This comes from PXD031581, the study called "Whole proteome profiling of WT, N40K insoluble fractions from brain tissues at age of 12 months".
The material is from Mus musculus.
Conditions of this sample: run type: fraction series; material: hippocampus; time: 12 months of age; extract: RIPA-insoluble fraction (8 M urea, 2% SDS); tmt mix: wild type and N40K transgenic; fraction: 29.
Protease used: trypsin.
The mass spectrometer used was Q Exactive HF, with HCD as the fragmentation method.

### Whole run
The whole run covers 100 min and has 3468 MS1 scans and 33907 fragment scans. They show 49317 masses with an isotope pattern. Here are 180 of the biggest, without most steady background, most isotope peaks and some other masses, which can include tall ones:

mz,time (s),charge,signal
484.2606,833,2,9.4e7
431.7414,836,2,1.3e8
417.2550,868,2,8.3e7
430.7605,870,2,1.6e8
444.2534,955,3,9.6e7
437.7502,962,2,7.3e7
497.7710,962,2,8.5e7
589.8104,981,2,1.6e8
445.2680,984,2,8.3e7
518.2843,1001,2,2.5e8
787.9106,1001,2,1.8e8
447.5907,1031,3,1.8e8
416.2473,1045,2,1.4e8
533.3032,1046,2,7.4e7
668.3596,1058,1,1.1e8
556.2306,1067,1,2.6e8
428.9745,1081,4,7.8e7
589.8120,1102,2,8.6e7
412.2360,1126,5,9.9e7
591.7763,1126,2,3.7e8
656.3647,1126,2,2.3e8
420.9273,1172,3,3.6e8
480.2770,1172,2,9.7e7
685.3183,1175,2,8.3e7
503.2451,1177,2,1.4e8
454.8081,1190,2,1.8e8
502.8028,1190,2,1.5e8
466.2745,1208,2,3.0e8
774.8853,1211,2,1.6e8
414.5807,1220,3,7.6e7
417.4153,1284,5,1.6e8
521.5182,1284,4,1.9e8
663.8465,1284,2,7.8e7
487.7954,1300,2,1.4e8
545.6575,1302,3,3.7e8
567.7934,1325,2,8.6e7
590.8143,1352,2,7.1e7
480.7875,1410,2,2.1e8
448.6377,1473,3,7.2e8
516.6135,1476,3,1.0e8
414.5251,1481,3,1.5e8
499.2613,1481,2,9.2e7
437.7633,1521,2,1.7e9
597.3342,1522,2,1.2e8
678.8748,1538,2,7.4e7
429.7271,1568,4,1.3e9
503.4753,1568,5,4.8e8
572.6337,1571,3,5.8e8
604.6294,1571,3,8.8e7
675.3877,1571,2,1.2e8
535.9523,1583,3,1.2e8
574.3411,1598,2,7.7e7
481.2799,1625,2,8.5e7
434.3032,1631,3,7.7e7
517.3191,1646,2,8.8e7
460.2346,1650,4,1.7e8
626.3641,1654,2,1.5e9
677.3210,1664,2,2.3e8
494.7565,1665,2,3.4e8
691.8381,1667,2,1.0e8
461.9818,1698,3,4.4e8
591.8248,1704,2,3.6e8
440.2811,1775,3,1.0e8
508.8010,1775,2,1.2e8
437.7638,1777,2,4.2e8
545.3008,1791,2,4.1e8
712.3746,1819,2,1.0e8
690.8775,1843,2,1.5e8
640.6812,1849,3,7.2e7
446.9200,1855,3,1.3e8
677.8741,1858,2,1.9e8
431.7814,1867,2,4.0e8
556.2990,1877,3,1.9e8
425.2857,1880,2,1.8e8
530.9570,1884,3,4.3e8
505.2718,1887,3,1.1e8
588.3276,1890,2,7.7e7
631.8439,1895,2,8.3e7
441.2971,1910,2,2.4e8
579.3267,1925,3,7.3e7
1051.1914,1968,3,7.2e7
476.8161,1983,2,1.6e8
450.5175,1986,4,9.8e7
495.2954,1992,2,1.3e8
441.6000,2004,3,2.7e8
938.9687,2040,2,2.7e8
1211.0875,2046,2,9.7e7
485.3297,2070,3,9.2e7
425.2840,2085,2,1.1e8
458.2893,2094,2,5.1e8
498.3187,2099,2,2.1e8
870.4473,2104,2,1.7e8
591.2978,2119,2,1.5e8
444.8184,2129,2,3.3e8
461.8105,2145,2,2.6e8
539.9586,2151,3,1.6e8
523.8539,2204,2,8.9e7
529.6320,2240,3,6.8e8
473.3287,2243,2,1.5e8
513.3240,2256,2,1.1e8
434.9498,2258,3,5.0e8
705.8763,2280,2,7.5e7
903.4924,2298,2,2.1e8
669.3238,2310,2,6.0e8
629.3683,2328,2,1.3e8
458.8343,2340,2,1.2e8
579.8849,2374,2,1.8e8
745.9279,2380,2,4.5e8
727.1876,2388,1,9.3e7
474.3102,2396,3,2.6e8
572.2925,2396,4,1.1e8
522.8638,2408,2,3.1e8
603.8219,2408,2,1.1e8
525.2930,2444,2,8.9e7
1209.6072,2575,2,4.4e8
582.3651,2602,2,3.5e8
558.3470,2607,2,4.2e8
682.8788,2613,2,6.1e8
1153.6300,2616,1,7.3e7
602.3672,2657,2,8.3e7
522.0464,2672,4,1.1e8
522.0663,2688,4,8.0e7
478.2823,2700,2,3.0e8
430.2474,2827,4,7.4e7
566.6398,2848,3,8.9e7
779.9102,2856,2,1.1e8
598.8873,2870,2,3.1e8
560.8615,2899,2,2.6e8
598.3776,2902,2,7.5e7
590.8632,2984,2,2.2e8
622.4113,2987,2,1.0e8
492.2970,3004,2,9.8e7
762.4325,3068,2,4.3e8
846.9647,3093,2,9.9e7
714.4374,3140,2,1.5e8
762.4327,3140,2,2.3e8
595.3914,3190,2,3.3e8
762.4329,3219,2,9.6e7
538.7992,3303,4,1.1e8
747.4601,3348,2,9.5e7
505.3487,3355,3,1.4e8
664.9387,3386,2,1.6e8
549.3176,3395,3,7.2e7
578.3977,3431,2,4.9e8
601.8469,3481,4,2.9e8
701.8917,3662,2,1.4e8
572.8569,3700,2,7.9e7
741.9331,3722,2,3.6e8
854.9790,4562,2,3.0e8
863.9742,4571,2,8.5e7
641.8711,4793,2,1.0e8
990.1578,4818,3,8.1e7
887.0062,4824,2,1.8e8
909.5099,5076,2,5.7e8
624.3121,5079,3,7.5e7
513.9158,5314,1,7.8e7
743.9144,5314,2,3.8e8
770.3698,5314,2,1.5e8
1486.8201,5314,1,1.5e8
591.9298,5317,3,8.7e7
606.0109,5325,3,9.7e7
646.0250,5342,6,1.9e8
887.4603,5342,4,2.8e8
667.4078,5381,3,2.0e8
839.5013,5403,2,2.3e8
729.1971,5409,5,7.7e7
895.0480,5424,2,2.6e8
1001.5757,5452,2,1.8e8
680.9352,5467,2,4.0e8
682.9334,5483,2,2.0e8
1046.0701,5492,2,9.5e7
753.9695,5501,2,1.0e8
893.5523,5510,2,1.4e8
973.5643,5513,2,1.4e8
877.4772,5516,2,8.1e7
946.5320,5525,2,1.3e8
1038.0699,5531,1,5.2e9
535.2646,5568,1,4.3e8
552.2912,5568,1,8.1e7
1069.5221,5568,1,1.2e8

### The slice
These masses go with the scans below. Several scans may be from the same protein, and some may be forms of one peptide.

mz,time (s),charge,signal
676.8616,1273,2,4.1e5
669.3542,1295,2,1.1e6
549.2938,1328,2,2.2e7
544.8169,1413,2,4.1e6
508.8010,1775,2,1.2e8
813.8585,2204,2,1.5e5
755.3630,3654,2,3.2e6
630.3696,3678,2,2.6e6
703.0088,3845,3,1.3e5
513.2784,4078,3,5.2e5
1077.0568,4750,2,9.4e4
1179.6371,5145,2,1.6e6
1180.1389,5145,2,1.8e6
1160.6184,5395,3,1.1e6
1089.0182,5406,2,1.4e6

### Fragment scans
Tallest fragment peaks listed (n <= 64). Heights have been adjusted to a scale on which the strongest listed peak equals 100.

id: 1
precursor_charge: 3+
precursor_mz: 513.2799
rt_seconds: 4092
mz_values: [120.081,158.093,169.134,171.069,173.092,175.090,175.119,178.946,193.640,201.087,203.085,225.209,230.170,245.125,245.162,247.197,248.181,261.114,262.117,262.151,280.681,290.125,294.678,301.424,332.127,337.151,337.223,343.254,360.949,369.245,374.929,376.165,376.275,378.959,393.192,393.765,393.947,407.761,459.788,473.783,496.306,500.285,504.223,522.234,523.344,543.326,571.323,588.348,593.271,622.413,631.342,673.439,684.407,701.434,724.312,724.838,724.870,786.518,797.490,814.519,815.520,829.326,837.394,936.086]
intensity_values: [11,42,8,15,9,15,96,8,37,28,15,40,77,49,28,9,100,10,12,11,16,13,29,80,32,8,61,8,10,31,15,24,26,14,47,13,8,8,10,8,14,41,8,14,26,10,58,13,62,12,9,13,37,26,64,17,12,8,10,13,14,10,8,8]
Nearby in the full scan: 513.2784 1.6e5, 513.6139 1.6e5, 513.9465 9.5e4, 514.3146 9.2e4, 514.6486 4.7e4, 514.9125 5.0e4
What each peak is: 175.12 -> y1 | 230.17 -> intact tag | 724.31 -> y6 | 593.27 -> y5 | 571.32 -> b3-NH3 | 245.13 -> y2-NH3 | 393.19 -> y3 | 158.09 -> y1-NH3 | 500.29 -> b2-NH3 | 193.64 -> b1++ | 684.41 -> b4-NH3 | 332.13 -> int MAE | 294.68 -> b3++ | 201.09 -> int AE | 701.43 -> b4 | 376.17 -> y3-NH3 | 203.09 -> int MA | 175.09 -> int MA-CO | 522.23 -> y4 | 673.44 -> a4 | 588.35 -> b3 | 814.52 -> b5 | 262.15 -> y2 | 797.49 -> b5-NH3 | 173.09 -> int AE-CO | 837.39 -> y7 | 504.22 -> y4-H2O | 407.76 -> b5++ | 786.52 -> a5
Matches:
1. [+229.1629]-RMALLMAEMSR: high
From: Vinculin (Vcl, Q64727)

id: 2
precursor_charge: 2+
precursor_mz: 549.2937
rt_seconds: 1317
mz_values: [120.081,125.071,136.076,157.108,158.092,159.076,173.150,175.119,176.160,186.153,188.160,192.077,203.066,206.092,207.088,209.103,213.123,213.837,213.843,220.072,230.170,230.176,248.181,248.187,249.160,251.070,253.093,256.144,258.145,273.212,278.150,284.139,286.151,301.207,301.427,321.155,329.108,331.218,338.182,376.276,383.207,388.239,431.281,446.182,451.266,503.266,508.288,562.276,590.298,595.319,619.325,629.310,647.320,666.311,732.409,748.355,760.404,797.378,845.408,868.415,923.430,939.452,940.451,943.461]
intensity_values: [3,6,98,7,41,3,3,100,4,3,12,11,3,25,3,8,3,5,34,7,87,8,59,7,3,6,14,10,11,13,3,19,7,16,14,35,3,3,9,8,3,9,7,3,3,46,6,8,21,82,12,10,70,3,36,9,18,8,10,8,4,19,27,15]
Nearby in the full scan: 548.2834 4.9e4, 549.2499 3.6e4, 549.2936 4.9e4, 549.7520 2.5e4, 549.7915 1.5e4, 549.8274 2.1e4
What each peak is: 175.12 -> y1 | 136.08 -> immonium Y | 230.17 -> intact tag | 595.32 -> y5 | 647.32 -> b5 | 503.27 -> b3 | 158.09 -> y1-NH3 | 732.41 -> a6 | 321.16 -> y2-NH3 | 590.30 -> b4 | 760.40 -> b6 | 301.21 -> b1 | 273.21 -> a1 | 619.33 -> a5 | 258.15 -> int SGL | 629.31 -> b5-H2O | 338.18 -> y2 | 388.24 -> b2 | 797.38 -> y7 | 157.11 -> y1-H2O | 508.29 -> y4 | 451.27 -> y3 | 203.07 -> int SD
Matches:
1. [+229.1629]-ASDSGLYR: high
From: Neurocan core protein (Ncan, P55066)

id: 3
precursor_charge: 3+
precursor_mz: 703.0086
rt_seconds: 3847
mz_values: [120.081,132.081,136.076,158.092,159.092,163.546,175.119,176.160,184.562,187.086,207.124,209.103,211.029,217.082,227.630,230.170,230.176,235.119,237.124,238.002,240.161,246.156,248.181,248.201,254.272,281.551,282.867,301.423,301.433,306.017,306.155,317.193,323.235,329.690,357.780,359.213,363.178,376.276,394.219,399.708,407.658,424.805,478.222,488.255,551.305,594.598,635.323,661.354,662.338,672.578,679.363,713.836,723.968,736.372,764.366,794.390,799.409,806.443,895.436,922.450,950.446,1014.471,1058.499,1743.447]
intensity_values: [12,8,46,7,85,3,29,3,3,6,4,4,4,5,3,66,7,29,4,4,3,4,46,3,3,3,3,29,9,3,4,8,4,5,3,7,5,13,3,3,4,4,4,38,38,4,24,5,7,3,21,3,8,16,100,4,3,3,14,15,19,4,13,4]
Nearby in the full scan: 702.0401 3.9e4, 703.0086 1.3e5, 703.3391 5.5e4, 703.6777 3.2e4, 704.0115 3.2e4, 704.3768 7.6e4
What each peak is: 764.37 -> b4 | 159.09 -> immonium W | 230.17 -> intact tag | 136.08 -> immonium Y | 551.31 -> y5 | 488.26 -> b2 | 175.12 -> y1 | 235.12 -> int PH | 635.32 -> b3 | 679.36 -> y6 | 950.45 -> b5 | 736.37 -> a4 | 922.45 -> a5 | 895.44 -> y8 | 1058.50 -> y9 | 120.08 -> immonium F | 317.19 -> y3 | 158.09 -> y1-NH3 | 359.21 -> b1 | 662.34 -> y6-NH3 | 363.18 -> int QPH | 217.08 -> int TD | 207.12 -> int PH-CO | 209.10 -> int HA | 306.16 -> int PHA | 794.39 -> y7 | 246.16 -> y2 | 227.63 -> y4++
Matches:
1. [+229.1629]-EEFEWVYTDQPHAAR: high
From: Sphingolipid delta(4)-desaturase DES1 (Degs1, O09005)

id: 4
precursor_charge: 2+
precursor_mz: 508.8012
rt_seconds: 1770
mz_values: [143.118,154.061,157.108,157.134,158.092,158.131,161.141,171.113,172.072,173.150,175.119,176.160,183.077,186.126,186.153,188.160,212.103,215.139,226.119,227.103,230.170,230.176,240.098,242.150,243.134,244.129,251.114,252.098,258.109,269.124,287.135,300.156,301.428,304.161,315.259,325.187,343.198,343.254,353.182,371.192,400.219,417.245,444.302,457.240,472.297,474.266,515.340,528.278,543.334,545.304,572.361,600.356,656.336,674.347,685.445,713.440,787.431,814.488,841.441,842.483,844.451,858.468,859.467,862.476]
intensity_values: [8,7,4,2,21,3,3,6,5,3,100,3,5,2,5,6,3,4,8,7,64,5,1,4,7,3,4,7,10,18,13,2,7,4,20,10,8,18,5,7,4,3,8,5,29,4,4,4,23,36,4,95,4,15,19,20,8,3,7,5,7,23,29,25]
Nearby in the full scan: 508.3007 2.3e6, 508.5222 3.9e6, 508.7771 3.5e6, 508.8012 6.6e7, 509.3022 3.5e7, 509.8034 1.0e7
What each peak is: 175.12 -> y1 | 600.36 -> b4 | 230.17 -> intact tag | 545.30 -> y5 | 472.30 -> b2 | 543.33 -> b3 | 158.09 -> y1-NH3 | 713.44 -> b5 | 315.26 -> a1 | 685.45 -> a5 | 343.25 -> b1 | 674.35 -> y6 | 287.14 -> y2-NH3 | 258.11 -> int EAG | 143.12 -> int GI-CO | 444.30 -> a2 | 243.13 -> int IE | 371.19 -> int EAGI | 171.11 -> int GI | 457.24 -> y4-NH3 | 842.48 -> b6 | 528.28 -> y5-NH3 | 157.11 -> y1-H2O | 515.34 -> a3 | 304.16 -> y2 | 474.27 -> y4 | 400.22 -> y3-NH3 | 242.15 -> int AGI | 656.34 -> y6-H2O | 572.36 -> a4 | 215.14 -> int IE-CO | 417.25 -> y3 | 814.49 -> a6 | 300.16 -> int GIE | 240.10 -> int EAG-H2O
Matches:
1. [+229.1629]-IEAGIER: high
From: Guanine nucleotide-binding protein G(I)/G(S)/G(O) subunit gamma-7 (Gng7, Q61016)

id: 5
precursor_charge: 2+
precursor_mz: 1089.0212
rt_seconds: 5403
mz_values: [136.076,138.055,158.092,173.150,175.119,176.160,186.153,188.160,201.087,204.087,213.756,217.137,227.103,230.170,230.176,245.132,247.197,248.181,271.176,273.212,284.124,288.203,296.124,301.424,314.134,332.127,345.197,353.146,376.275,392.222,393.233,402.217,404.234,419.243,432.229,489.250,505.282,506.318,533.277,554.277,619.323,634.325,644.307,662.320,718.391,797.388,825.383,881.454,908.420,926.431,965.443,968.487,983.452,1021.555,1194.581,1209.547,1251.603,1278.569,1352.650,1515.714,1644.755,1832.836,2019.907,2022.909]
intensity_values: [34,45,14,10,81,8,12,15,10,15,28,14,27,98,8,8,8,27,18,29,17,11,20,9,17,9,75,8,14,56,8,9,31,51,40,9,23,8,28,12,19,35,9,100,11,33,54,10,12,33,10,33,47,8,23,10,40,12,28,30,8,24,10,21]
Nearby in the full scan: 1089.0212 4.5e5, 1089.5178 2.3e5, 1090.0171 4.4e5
What each peak is: 662.32 -> b4 | 230.17 -> intact tag | 175.12 -> y1 | 345.20 -> b1 | 825.38 -> b5 | 419.24 -> y3 | 983.45 -> b7 | 432.23 -> b2 | 1251.60 -> y11 | 634.33 -> a4 | 136.08 -> immonium Y | 968.49 -> y8 | 797.39 -> a5 | 926.43 -> b6 | 404.23 -> a2 | 1515.71 -> y13 | 1352.65 -> y12 | 533.28 -> b3 | 227.10 -> int PE | 1832.84 -> y16 | 1194.58 -> y10 | 505.28 -> a3 | 296.12 -> int PES-H2O | 619.32 -> y5 | 271.18 -> y2-NH3 | 314.13 -> int PES | 284.12 -> int GPE | 158.09 -> y1-NH3 | 217.14 -> int MI-CO | 1278.57 -> b10-H2O | 908.42 -> b6-H2O | 288.20 -> y2 | 718.39 -> y6 | 1209.55 -> b9 | 965.44 -> b7-H2O | 201.09 -> int AE | 881.45 -> y7 | 332.13 -> int AEM | 644.31 -> b4-H2O | 402.22 -> y3-NH3 | 1644.76 -> y14 | 245.13 -> int MI
Matches:
1. [+229.1629]-DSTEYTGPESYVAEMIR: high
From: Inositol 1,4,5-trisphosphate-gated calcium channel ITPR1 (Itpr1, P11881)

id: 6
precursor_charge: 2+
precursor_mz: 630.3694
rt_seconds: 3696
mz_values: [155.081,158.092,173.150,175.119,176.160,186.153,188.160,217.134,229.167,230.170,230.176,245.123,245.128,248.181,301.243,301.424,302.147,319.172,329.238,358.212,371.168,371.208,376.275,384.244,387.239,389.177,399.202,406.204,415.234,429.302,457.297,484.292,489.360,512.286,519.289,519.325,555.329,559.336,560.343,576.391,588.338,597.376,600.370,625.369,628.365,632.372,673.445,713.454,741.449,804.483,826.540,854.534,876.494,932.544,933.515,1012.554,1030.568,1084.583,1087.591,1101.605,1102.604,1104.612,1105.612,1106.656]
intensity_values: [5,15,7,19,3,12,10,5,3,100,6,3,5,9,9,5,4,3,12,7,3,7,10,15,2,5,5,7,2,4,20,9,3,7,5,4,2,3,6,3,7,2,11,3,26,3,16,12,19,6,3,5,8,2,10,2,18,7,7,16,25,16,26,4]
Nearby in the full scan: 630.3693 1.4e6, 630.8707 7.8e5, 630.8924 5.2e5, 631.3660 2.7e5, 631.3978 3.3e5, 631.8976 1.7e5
What each peak is: 230.17 -> intact tag | 628.37 -> b4 | 175.12 -> y1 | 741.45 -> b5 | 158.09 -> y1-NH3 | 384.24 -> b2 | 713.45 -> a5 | 600.37 -> a4 | 933.52 -> y9 | 876.49 -> y8 | 406.20 -> y4 | 358.21 -> int PFL | 389.18 -> y4-NH3 | 854.53 -> b6 | 519.29 -> y5 | 302.15 -> y3-NH3 | 826.54 -> a6 | 632.37 -> y6 | 319.17 -> y3 | 245.12 -> y2-NH3 | 415.23 -> int GPFL
Matches:
1. [+229.1629]-PGPFLLSGSR: high
From: Platelet-activating factor acetylhydrolase IB subunit beta (Pafah1b1, P63005)

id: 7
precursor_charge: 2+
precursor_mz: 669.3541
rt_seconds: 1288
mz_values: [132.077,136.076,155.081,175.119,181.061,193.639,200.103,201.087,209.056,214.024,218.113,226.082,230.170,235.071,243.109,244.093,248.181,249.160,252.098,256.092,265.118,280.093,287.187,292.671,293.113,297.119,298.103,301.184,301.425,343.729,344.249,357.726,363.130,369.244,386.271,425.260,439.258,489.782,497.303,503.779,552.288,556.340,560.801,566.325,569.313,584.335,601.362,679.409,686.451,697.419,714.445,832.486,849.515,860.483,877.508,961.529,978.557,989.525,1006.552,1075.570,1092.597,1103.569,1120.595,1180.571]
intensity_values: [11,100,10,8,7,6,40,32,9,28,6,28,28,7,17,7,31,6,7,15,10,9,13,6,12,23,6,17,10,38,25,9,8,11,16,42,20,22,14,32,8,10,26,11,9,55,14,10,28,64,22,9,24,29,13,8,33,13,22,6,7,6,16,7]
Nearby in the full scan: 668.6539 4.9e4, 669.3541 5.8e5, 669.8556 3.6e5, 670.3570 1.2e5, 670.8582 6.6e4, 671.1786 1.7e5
What each peak is: 136.08 -> immonium Y | 697.42 -> b4-NH3 | 584.34 -> b3-NH3 | 200.10 -> y2-H2O | 978.56 -> a6 | 503.78 -> b6++ | 201.09 -> y2-NH3 | 860.48 -> b5-NH3 | 226.08 -> int EN-H2O | 230.17 -> intact tag | 686.45 -> a4 | 560.80 -> b7++ | 849.52 -> a5 | 1006.55 -> b6 | 714.45 -> b4 | 439.26 -> b5++ | 243.11 -> int NQ | 386.27 -> b1 | 1120.60 -> b7 | 497.30 -> b2-NH3 | 601.36 -> b3 | 877.51 -> b5 | 989.53 -> b6-NH3 | 293.11 -> int YE | 265.12 -> int YE-CO | 357.73 -> b4++ | 552.29 -> b7-NH3++ | 1092.60 -> a7 | 244.09 -> int EN | 1103.57 -> b7-NH3 | 218.11 -> y2
Matches:
1. [+229.1629]-RQSLYENQA: high
From: RIKEN cDNA 2900026A02 gene (2900026A02Rik, A0A1B0GR85)

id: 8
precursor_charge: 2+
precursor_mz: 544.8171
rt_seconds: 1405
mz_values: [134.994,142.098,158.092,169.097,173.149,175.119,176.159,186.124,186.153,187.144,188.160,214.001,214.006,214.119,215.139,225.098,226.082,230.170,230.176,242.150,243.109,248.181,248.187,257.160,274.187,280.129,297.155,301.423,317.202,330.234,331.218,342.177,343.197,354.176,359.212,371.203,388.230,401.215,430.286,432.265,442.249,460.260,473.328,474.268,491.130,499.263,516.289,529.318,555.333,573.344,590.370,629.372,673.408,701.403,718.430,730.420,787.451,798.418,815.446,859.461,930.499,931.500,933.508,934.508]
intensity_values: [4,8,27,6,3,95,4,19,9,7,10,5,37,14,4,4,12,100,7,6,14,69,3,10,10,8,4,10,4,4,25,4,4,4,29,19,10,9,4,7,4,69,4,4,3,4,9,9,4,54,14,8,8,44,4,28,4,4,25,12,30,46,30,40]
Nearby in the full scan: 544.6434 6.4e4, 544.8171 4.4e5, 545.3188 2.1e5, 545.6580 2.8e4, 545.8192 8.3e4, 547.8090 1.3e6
What each peak is: 230.17 -> intact tag | 175.12 -> y1 | 460.26 -> b2 | 573.34 -> b3 | 701.40 -> b4 | 359.21 -> b1 | 730.42 -> y6 | 158.09 -> y1-NH3 | 815.45 -> b5 | 331.22 -> a1 | 186.12 -> int NV-CO | 371.20 -> y3-NH3 | 214.12 -> int NV | 243.11 -> int QN | 388.23 -> y3 | 257.16 -> y2-NH3 | 274.19 -> y2 | 516.29 -> y4 | 673.41 -> a4 | 629.37 -> y5 | 187.14 -> int TL-CO | 432.27 -> a2 | 242.15 -> int LQ | 787.45 -> a5 | 215.14 -> int TL | 442.25 -> b2-H2O | 499.26 -> y4-NH3 | 555.33 -> b3-H2O | 343.20 -> int TLQ | 342.18 -> int QNV | 798.42 -> b5-NH3
Matches:
1. [+229.1629]-ETLQNVR: high
From: Spartin (Spart, Q8R1X6)

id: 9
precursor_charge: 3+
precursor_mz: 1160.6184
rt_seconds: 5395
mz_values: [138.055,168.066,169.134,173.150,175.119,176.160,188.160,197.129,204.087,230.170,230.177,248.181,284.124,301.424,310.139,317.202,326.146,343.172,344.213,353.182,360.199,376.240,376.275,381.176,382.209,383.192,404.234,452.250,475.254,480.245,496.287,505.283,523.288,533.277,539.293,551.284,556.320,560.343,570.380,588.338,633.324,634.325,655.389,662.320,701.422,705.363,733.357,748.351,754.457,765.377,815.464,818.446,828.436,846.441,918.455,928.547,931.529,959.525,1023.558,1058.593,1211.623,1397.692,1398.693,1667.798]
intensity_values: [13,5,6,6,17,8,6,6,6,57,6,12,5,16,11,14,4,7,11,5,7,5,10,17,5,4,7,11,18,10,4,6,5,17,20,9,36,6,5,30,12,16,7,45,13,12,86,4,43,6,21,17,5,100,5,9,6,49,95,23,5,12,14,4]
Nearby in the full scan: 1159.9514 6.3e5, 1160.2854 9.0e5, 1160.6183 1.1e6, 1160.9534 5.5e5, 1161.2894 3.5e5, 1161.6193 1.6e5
What each peak is: 846.44 -> b6 | 1023.56 -> y10 | 733.36 -> b5 | 230.17 -> intact tag | 959.53 -> b7 | 662.32 -> b4 | 754.46 -> y7 | 556.32 -> y5 | 1058.59 -> b8 | 539.29 -> y5-NH3 | 381.18 -> int PPDA | 533.28 -> b3 | 818.45 -> a6 | 175.12 -> y1 | 634.33 -> a4 | 317.20 -> b1 | 705.36 -> a5 | 633.32 -> int DC[+57.0215]K[+229.1629] | 310.14 -> int PPD | 480.25 -> int PPDAV | 551.28 -> int PPDAVA | 360.20 -> y3 | 655.39 -> y6 | 343.17 -> y3-NH3 | 404.23 -> b2 | 169.13 -> int VP-CO | 505.28 -> a3 | 931.53 -> a7 | 197.13 -> int VP | 284.12 -> int PDA | 828.44 -> y13++ | 382.21 -> int PVGQ | 376.24 -> a2 | 748.35 -> int DC[+57.0215]K[+229.1629]D | 383.19 -> int PDAV
Matches:
1. [+229.1629]-SSEEALIVPPDAVAVDC[+57.0215]K[+229.1629]DPGDVVPVGQR isolated at M+2: high
From: Integral membrane protein 2B (Itm2b, O89051)

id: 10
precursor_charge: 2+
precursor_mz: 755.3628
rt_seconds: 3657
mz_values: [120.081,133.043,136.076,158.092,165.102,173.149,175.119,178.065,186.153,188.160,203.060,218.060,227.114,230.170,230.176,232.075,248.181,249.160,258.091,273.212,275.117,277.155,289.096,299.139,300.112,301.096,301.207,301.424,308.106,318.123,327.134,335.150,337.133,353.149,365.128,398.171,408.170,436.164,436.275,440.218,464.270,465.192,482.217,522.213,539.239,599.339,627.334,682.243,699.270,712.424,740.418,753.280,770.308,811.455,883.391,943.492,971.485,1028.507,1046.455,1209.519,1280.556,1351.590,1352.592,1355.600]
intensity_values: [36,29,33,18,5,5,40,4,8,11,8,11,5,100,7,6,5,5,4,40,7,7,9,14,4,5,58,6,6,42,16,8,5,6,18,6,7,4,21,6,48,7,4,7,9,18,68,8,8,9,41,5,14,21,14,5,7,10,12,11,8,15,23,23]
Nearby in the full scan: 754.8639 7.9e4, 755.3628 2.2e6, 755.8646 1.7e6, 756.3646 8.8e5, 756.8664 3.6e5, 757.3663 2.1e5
What each peak is: 230.17 -> intact tag | 627.33 -> b3 | 301.21 -> b1 | 464.27 -> b2 | 318.12 -> y2-NH3 | 740.42 -> b4 | 273.21 -> a1 | 175.12 -> y1 | 120.08 -> immonium F | 136.08 -> immonium Y | 133.04 -> immonium C(cam) | 811.46 -> b5 | 436.28 -> a2 | 158.09 -> y1-NH3 | 365.13 -> int C[+57.0215]GF | 599.34 -> a3 | 327.13 -> int YY | 299.14 -> int YY-CO | 770.31 -> y6 | 883.39 -> y7 | 1046.46 -> y8 | 1209.52 -> y9 | 218.06 -> int C[+57.0215]G | 1028.51 -> b7 | 289.10 -> int AC[+57.0215]G | 712.42 -> a4 | 539.24 -> y4 | 335.15 -> y2 | 682.24 -> y5-NH3 | 699.27 -> y5 | 465.19 -> y3-NH3 | 971.49 -> b6 | 277.16 -> int YL | 522.21 -> y4-NH3 | 440.22 -> int YYL | 232.08 -> int AC[+57.0215] | 308.11 -> int FC[+57.0215] | 943.49 -> a6 | 249.16 -> int YL-CO | 753.28 -> y6-NH3 | 482.22 -> y3 | 436.16 -> int AC[+57.0215]GF
Matches:
1. [+229.1629]-AYYLAC[+57.0215]GFC[+57.0215]R: high
From: Dynactin subunit 4 (Dctn4, Q8CBY8)

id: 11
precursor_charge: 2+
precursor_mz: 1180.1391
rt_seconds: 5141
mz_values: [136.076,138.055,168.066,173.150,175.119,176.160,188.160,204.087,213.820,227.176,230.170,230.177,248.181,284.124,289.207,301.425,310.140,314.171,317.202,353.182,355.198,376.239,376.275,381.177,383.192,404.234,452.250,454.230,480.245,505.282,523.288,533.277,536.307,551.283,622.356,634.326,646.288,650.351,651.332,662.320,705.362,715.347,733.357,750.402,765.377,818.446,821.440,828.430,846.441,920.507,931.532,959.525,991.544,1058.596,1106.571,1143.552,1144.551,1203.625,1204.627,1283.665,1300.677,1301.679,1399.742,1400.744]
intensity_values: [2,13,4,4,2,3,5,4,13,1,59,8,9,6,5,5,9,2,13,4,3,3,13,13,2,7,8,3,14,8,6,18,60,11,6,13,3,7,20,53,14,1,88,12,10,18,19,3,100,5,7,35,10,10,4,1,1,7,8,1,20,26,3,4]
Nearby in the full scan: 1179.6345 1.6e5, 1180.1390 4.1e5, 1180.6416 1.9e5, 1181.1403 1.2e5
What each peak is: 846.44 -> b6 | 733.36 -> b5 | 536.31 -> y2 | 230.17 -> intact tag | 662.32 -> b4 | 959.53 -> b7 | 1301.68 -> y10 isotope | 1300.68 -> y10 | 651.33 -> y3 | 821.44 -> y5 | 533.28 -> b3 | 818.45 -> a6 | 705.36 -> a5 | 480.25 -> int PPDAV | 634.33 -> a4 | 381.18 -> int PPDA | 317.20 -> b1 | 376.28 -> y1 | 750.40 -> y4 | 551.28 -> int PPDAVA | 991.54 -> y7 | 1058.60 -> b8 | 310.14 -> int PPD | 505.28 -> a3 | 1204.63 -> y9 isotope | 1203.63 -> y9 | 404.23 -> b2 | 931.53 -> a7 | 284.12 -> int PDA | 289.21 -> a1 | 920.51 -> y6 | 1400.74 -> y11 isotope | 1106.57 -> y8 | 828.43 -> b6-H2O | 454.23 -> int PDAVA | 1399.74 -> y11 | 376.24 -> a2 | 314.17 -> int EAL | 383.19 -> int PDAV | 227.18 -> int LI | 715.35 -> b5-H2O
Matches:
1. [+229.1629]-SSEEALIVPPDAVAVDC[+57.0215]K[+229.1629] isolated at M+1: high
From: Integral membrane protein 2B (Itm2b, O89051)

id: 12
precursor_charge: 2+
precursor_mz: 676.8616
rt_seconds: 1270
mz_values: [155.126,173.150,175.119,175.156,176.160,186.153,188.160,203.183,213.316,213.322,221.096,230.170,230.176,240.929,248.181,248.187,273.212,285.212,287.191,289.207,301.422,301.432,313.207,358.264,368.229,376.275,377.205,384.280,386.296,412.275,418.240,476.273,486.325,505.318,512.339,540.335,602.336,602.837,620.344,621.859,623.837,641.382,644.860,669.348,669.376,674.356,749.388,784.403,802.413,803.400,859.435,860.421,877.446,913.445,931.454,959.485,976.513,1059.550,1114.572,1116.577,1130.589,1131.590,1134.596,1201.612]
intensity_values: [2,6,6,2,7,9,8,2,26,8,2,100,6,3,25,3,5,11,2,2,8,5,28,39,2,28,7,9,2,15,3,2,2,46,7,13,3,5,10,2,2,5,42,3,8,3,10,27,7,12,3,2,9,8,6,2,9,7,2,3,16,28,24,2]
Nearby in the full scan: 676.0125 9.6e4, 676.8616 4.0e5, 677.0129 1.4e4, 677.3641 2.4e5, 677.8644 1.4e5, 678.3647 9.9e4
What each peak is: 230.17 -> intact tag | 505.32 -> y2 | 644.86 -> precursor-CH4SO++ | 358.26 -> y1-H2O | 376.28 -> y1 | 784.40 -> b5-CH4SO | 412.28 -> b2-CH4SO | 540.34 -> b3-CH4SO | 749.39 -> y4 | 620.34 -> y3 | 877.45 -> y5 | 976.51 -> y6 | 669.38 -> b4-CH4SO | 913.45 -> b6-CH4SO | 377.21 -> b1 | 602.34 -> y3-H2O | 859.44 -> y5-H2O | 860.42 -> y5-NH3 | 476.27 -> b2 | 959.49 -> y6-NH3
Matches:
1. [+229.1629]-M[+15.9949]VQEDEK[+229.1629]: high
From: Rho guanine nucleotide exchange factor 9 (Arhgef9, Q3UTH8)

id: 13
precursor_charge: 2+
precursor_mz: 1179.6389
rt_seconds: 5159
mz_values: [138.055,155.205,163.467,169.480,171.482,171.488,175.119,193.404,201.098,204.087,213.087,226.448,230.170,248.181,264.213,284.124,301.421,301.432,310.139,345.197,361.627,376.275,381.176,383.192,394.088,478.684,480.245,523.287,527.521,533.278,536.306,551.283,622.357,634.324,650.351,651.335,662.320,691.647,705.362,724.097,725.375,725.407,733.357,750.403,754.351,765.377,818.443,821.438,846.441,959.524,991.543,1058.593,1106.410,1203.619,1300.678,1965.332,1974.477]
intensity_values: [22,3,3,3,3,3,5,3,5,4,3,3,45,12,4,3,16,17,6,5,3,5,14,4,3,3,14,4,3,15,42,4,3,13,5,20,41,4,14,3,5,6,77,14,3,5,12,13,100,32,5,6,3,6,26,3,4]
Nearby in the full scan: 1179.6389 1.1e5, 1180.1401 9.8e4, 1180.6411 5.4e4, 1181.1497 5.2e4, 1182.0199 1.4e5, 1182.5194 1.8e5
What each peak is: 846.44 -> b6 | 733.36 -> b5 | 230.17 -> intact tag | 536.31 -> y2 | 662.32 -> b4 | 959.52 -> b7 | 1300.68 -> y10 | 651.34 -> y3 | 533.28 -> b3 | 480.25 -> int PPDAV | 381.18 -> int PPDA | 705.36 -> a5 | 750.40 -> y4 | 821.44 -> y5 | 634.32 -> a4 | 818.44 -> a6 | 1203.62 -> y9 | 310.14 -> int PPD | 1058.59 -> b8 | 991.54 -> y7 | 376.28 -> y1 | 383.19 -> int PDAV | 551.28 -> int PPDAVA | 284.12 -> int PDA | 213.09 -> int PD
Matches:
1. [+229.1629]-SSEEALIVPPDAVAVDC[+57.0215]K[+229.1629]: high
From: Integral membrane protein 2B (Itm2b, O89051)

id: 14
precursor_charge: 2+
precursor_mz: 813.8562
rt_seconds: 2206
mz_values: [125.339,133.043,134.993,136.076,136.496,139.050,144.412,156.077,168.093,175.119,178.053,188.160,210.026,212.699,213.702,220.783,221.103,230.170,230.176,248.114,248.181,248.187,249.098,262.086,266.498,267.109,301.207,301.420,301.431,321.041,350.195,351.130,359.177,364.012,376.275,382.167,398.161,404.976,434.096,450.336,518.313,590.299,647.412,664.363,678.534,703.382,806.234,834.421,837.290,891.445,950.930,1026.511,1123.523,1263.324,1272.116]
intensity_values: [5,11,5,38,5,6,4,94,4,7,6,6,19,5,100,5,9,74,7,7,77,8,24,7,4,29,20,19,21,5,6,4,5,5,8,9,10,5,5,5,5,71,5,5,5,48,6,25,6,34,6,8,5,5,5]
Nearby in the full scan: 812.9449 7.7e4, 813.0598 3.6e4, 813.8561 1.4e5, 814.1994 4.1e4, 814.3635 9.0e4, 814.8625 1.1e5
What each peak is: 156.08 -> y1 | 230.17 -> intact tag | 590.30 -> b4 | 703.38 -> b5 | 136.08 -> immonium Y | 891.45 -> b7 | 267.11 -> y2-NH3 | 834.42 -> b6 | 301.21 -> b1 | 133.04 -> immonium C(cam)
Matches:
1. [+229.1629]-ASSDLMGYC[+57.0215]EQH: high
From: Guanine nucleotide-binding protein G(I)/G(S)/G(O) subunit gamma-7 (Gng7, Q61016)

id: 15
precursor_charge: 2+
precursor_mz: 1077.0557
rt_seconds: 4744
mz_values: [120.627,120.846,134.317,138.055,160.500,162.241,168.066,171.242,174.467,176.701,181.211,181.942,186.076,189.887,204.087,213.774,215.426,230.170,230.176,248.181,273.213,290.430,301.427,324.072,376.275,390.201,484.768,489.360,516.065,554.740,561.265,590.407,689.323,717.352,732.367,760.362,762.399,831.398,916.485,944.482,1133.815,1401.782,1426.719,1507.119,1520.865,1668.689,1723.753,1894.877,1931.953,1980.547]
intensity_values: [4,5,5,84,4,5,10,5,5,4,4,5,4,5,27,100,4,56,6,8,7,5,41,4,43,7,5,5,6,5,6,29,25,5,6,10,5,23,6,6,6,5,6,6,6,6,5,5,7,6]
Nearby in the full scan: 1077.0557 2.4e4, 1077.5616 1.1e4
What each peak is: 230.17 -> intact tag | 376.28 -> y1 | 590.41 -> y3 | 689.32 -> b4 | 831.40 -> b6 | 760.36 -> b5 | 390.20 -> b1 | 916.49 -> a7 | 944.48 -> b7 | 561.27 -> b3 | 732.37 -> a5 | 489.36 -> y2
Matches:
1. [+229.1629]-C[+57.0215]GNQAAIM[+15.9949]ELDDTLK[+229.1629]: high
From: Serine/threonine-protein phosphatase 2A catalytic subunit beta isoform (Ppp2cb, P62715) (or a close relative)

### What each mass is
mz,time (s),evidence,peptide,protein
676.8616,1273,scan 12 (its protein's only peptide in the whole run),[+229.1629]-M[+15.9949]VQEDEK[+229.1629],Arhgef9 (rests on one peptide)
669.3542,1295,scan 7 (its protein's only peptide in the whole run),[+229.1629]-RQSLYENQA,RIKEN cDNA 2900026A02 gene (A0A1B0GR85) (rests on one peptide)
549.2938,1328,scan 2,[+229.1629]-ASDSGLYR,Ncan
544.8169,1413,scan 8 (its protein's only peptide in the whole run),[+229.1629]-ETLQNVR,Spart (rests on one peptide)
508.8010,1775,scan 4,[+229.1629]-IEAGIER,Gng7
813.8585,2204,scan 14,[+229.1629]-ASSDLMGYC[+57.0215]EQH,Gng7
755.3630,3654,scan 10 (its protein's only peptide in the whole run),[+229.1629]-AYYLAC[+57.0215]GFC[+57.0215]R,Dctn4 (rests on one peptide)
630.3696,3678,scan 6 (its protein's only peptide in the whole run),[+229.1629]-PGPFLLSGSR,Pafah1b1 (rests on one peptide)
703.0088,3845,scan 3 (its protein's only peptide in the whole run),[+229.1629]-EEFEWVYTDQPHAAR,Degs1 (rests on one peptide)
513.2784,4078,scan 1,[+229.1629]-RMALLMAEMSR,Vcl
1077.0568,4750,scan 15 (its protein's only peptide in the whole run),[+229.1629]-C[+57.0215]GNQAAIM[+15.9949]ELDDTLK[+229.1629],Ppp2cb (or a close relative) (rests on one peptide)
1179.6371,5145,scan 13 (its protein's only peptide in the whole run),[+229.1629]-SSEEALIVPPDAVAVDC[+57.0215]K[+229.1629],Itm2b (rests on one peptide)
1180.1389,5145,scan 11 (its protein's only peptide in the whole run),[+229.1629]-SSEEALIVPPDAVAVDC[+57.0215]K[+229.1629] isolated at M+1,Itm2b (rests on one peptide)
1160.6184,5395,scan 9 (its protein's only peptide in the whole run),[+229.1629]-SSEEALIVPPDAVAVDC[+57.0215]K[+229.1629]DPGDVVPVGQR isolated at M+2,Itm2b (rests on one peptide)
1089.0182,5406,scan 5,[+229.1629]-DSTEYTGPESYVAEMIR,Itpr1

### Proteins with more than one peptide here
- Scans 4 and 14: 2 peptides of Guanine nucleotide-binding protein G(I)/G(S)/G(O) subunit gamma-7 (Gng7, Q61016). These scans cover residues 19-25 and 31-42 of its 68 residues.
- Scans 9, 11 and 13: 2 peptides of Integral membrane protein 2B (Itm2b, O89051). These scans cover residues 22-50 of its 266 residues.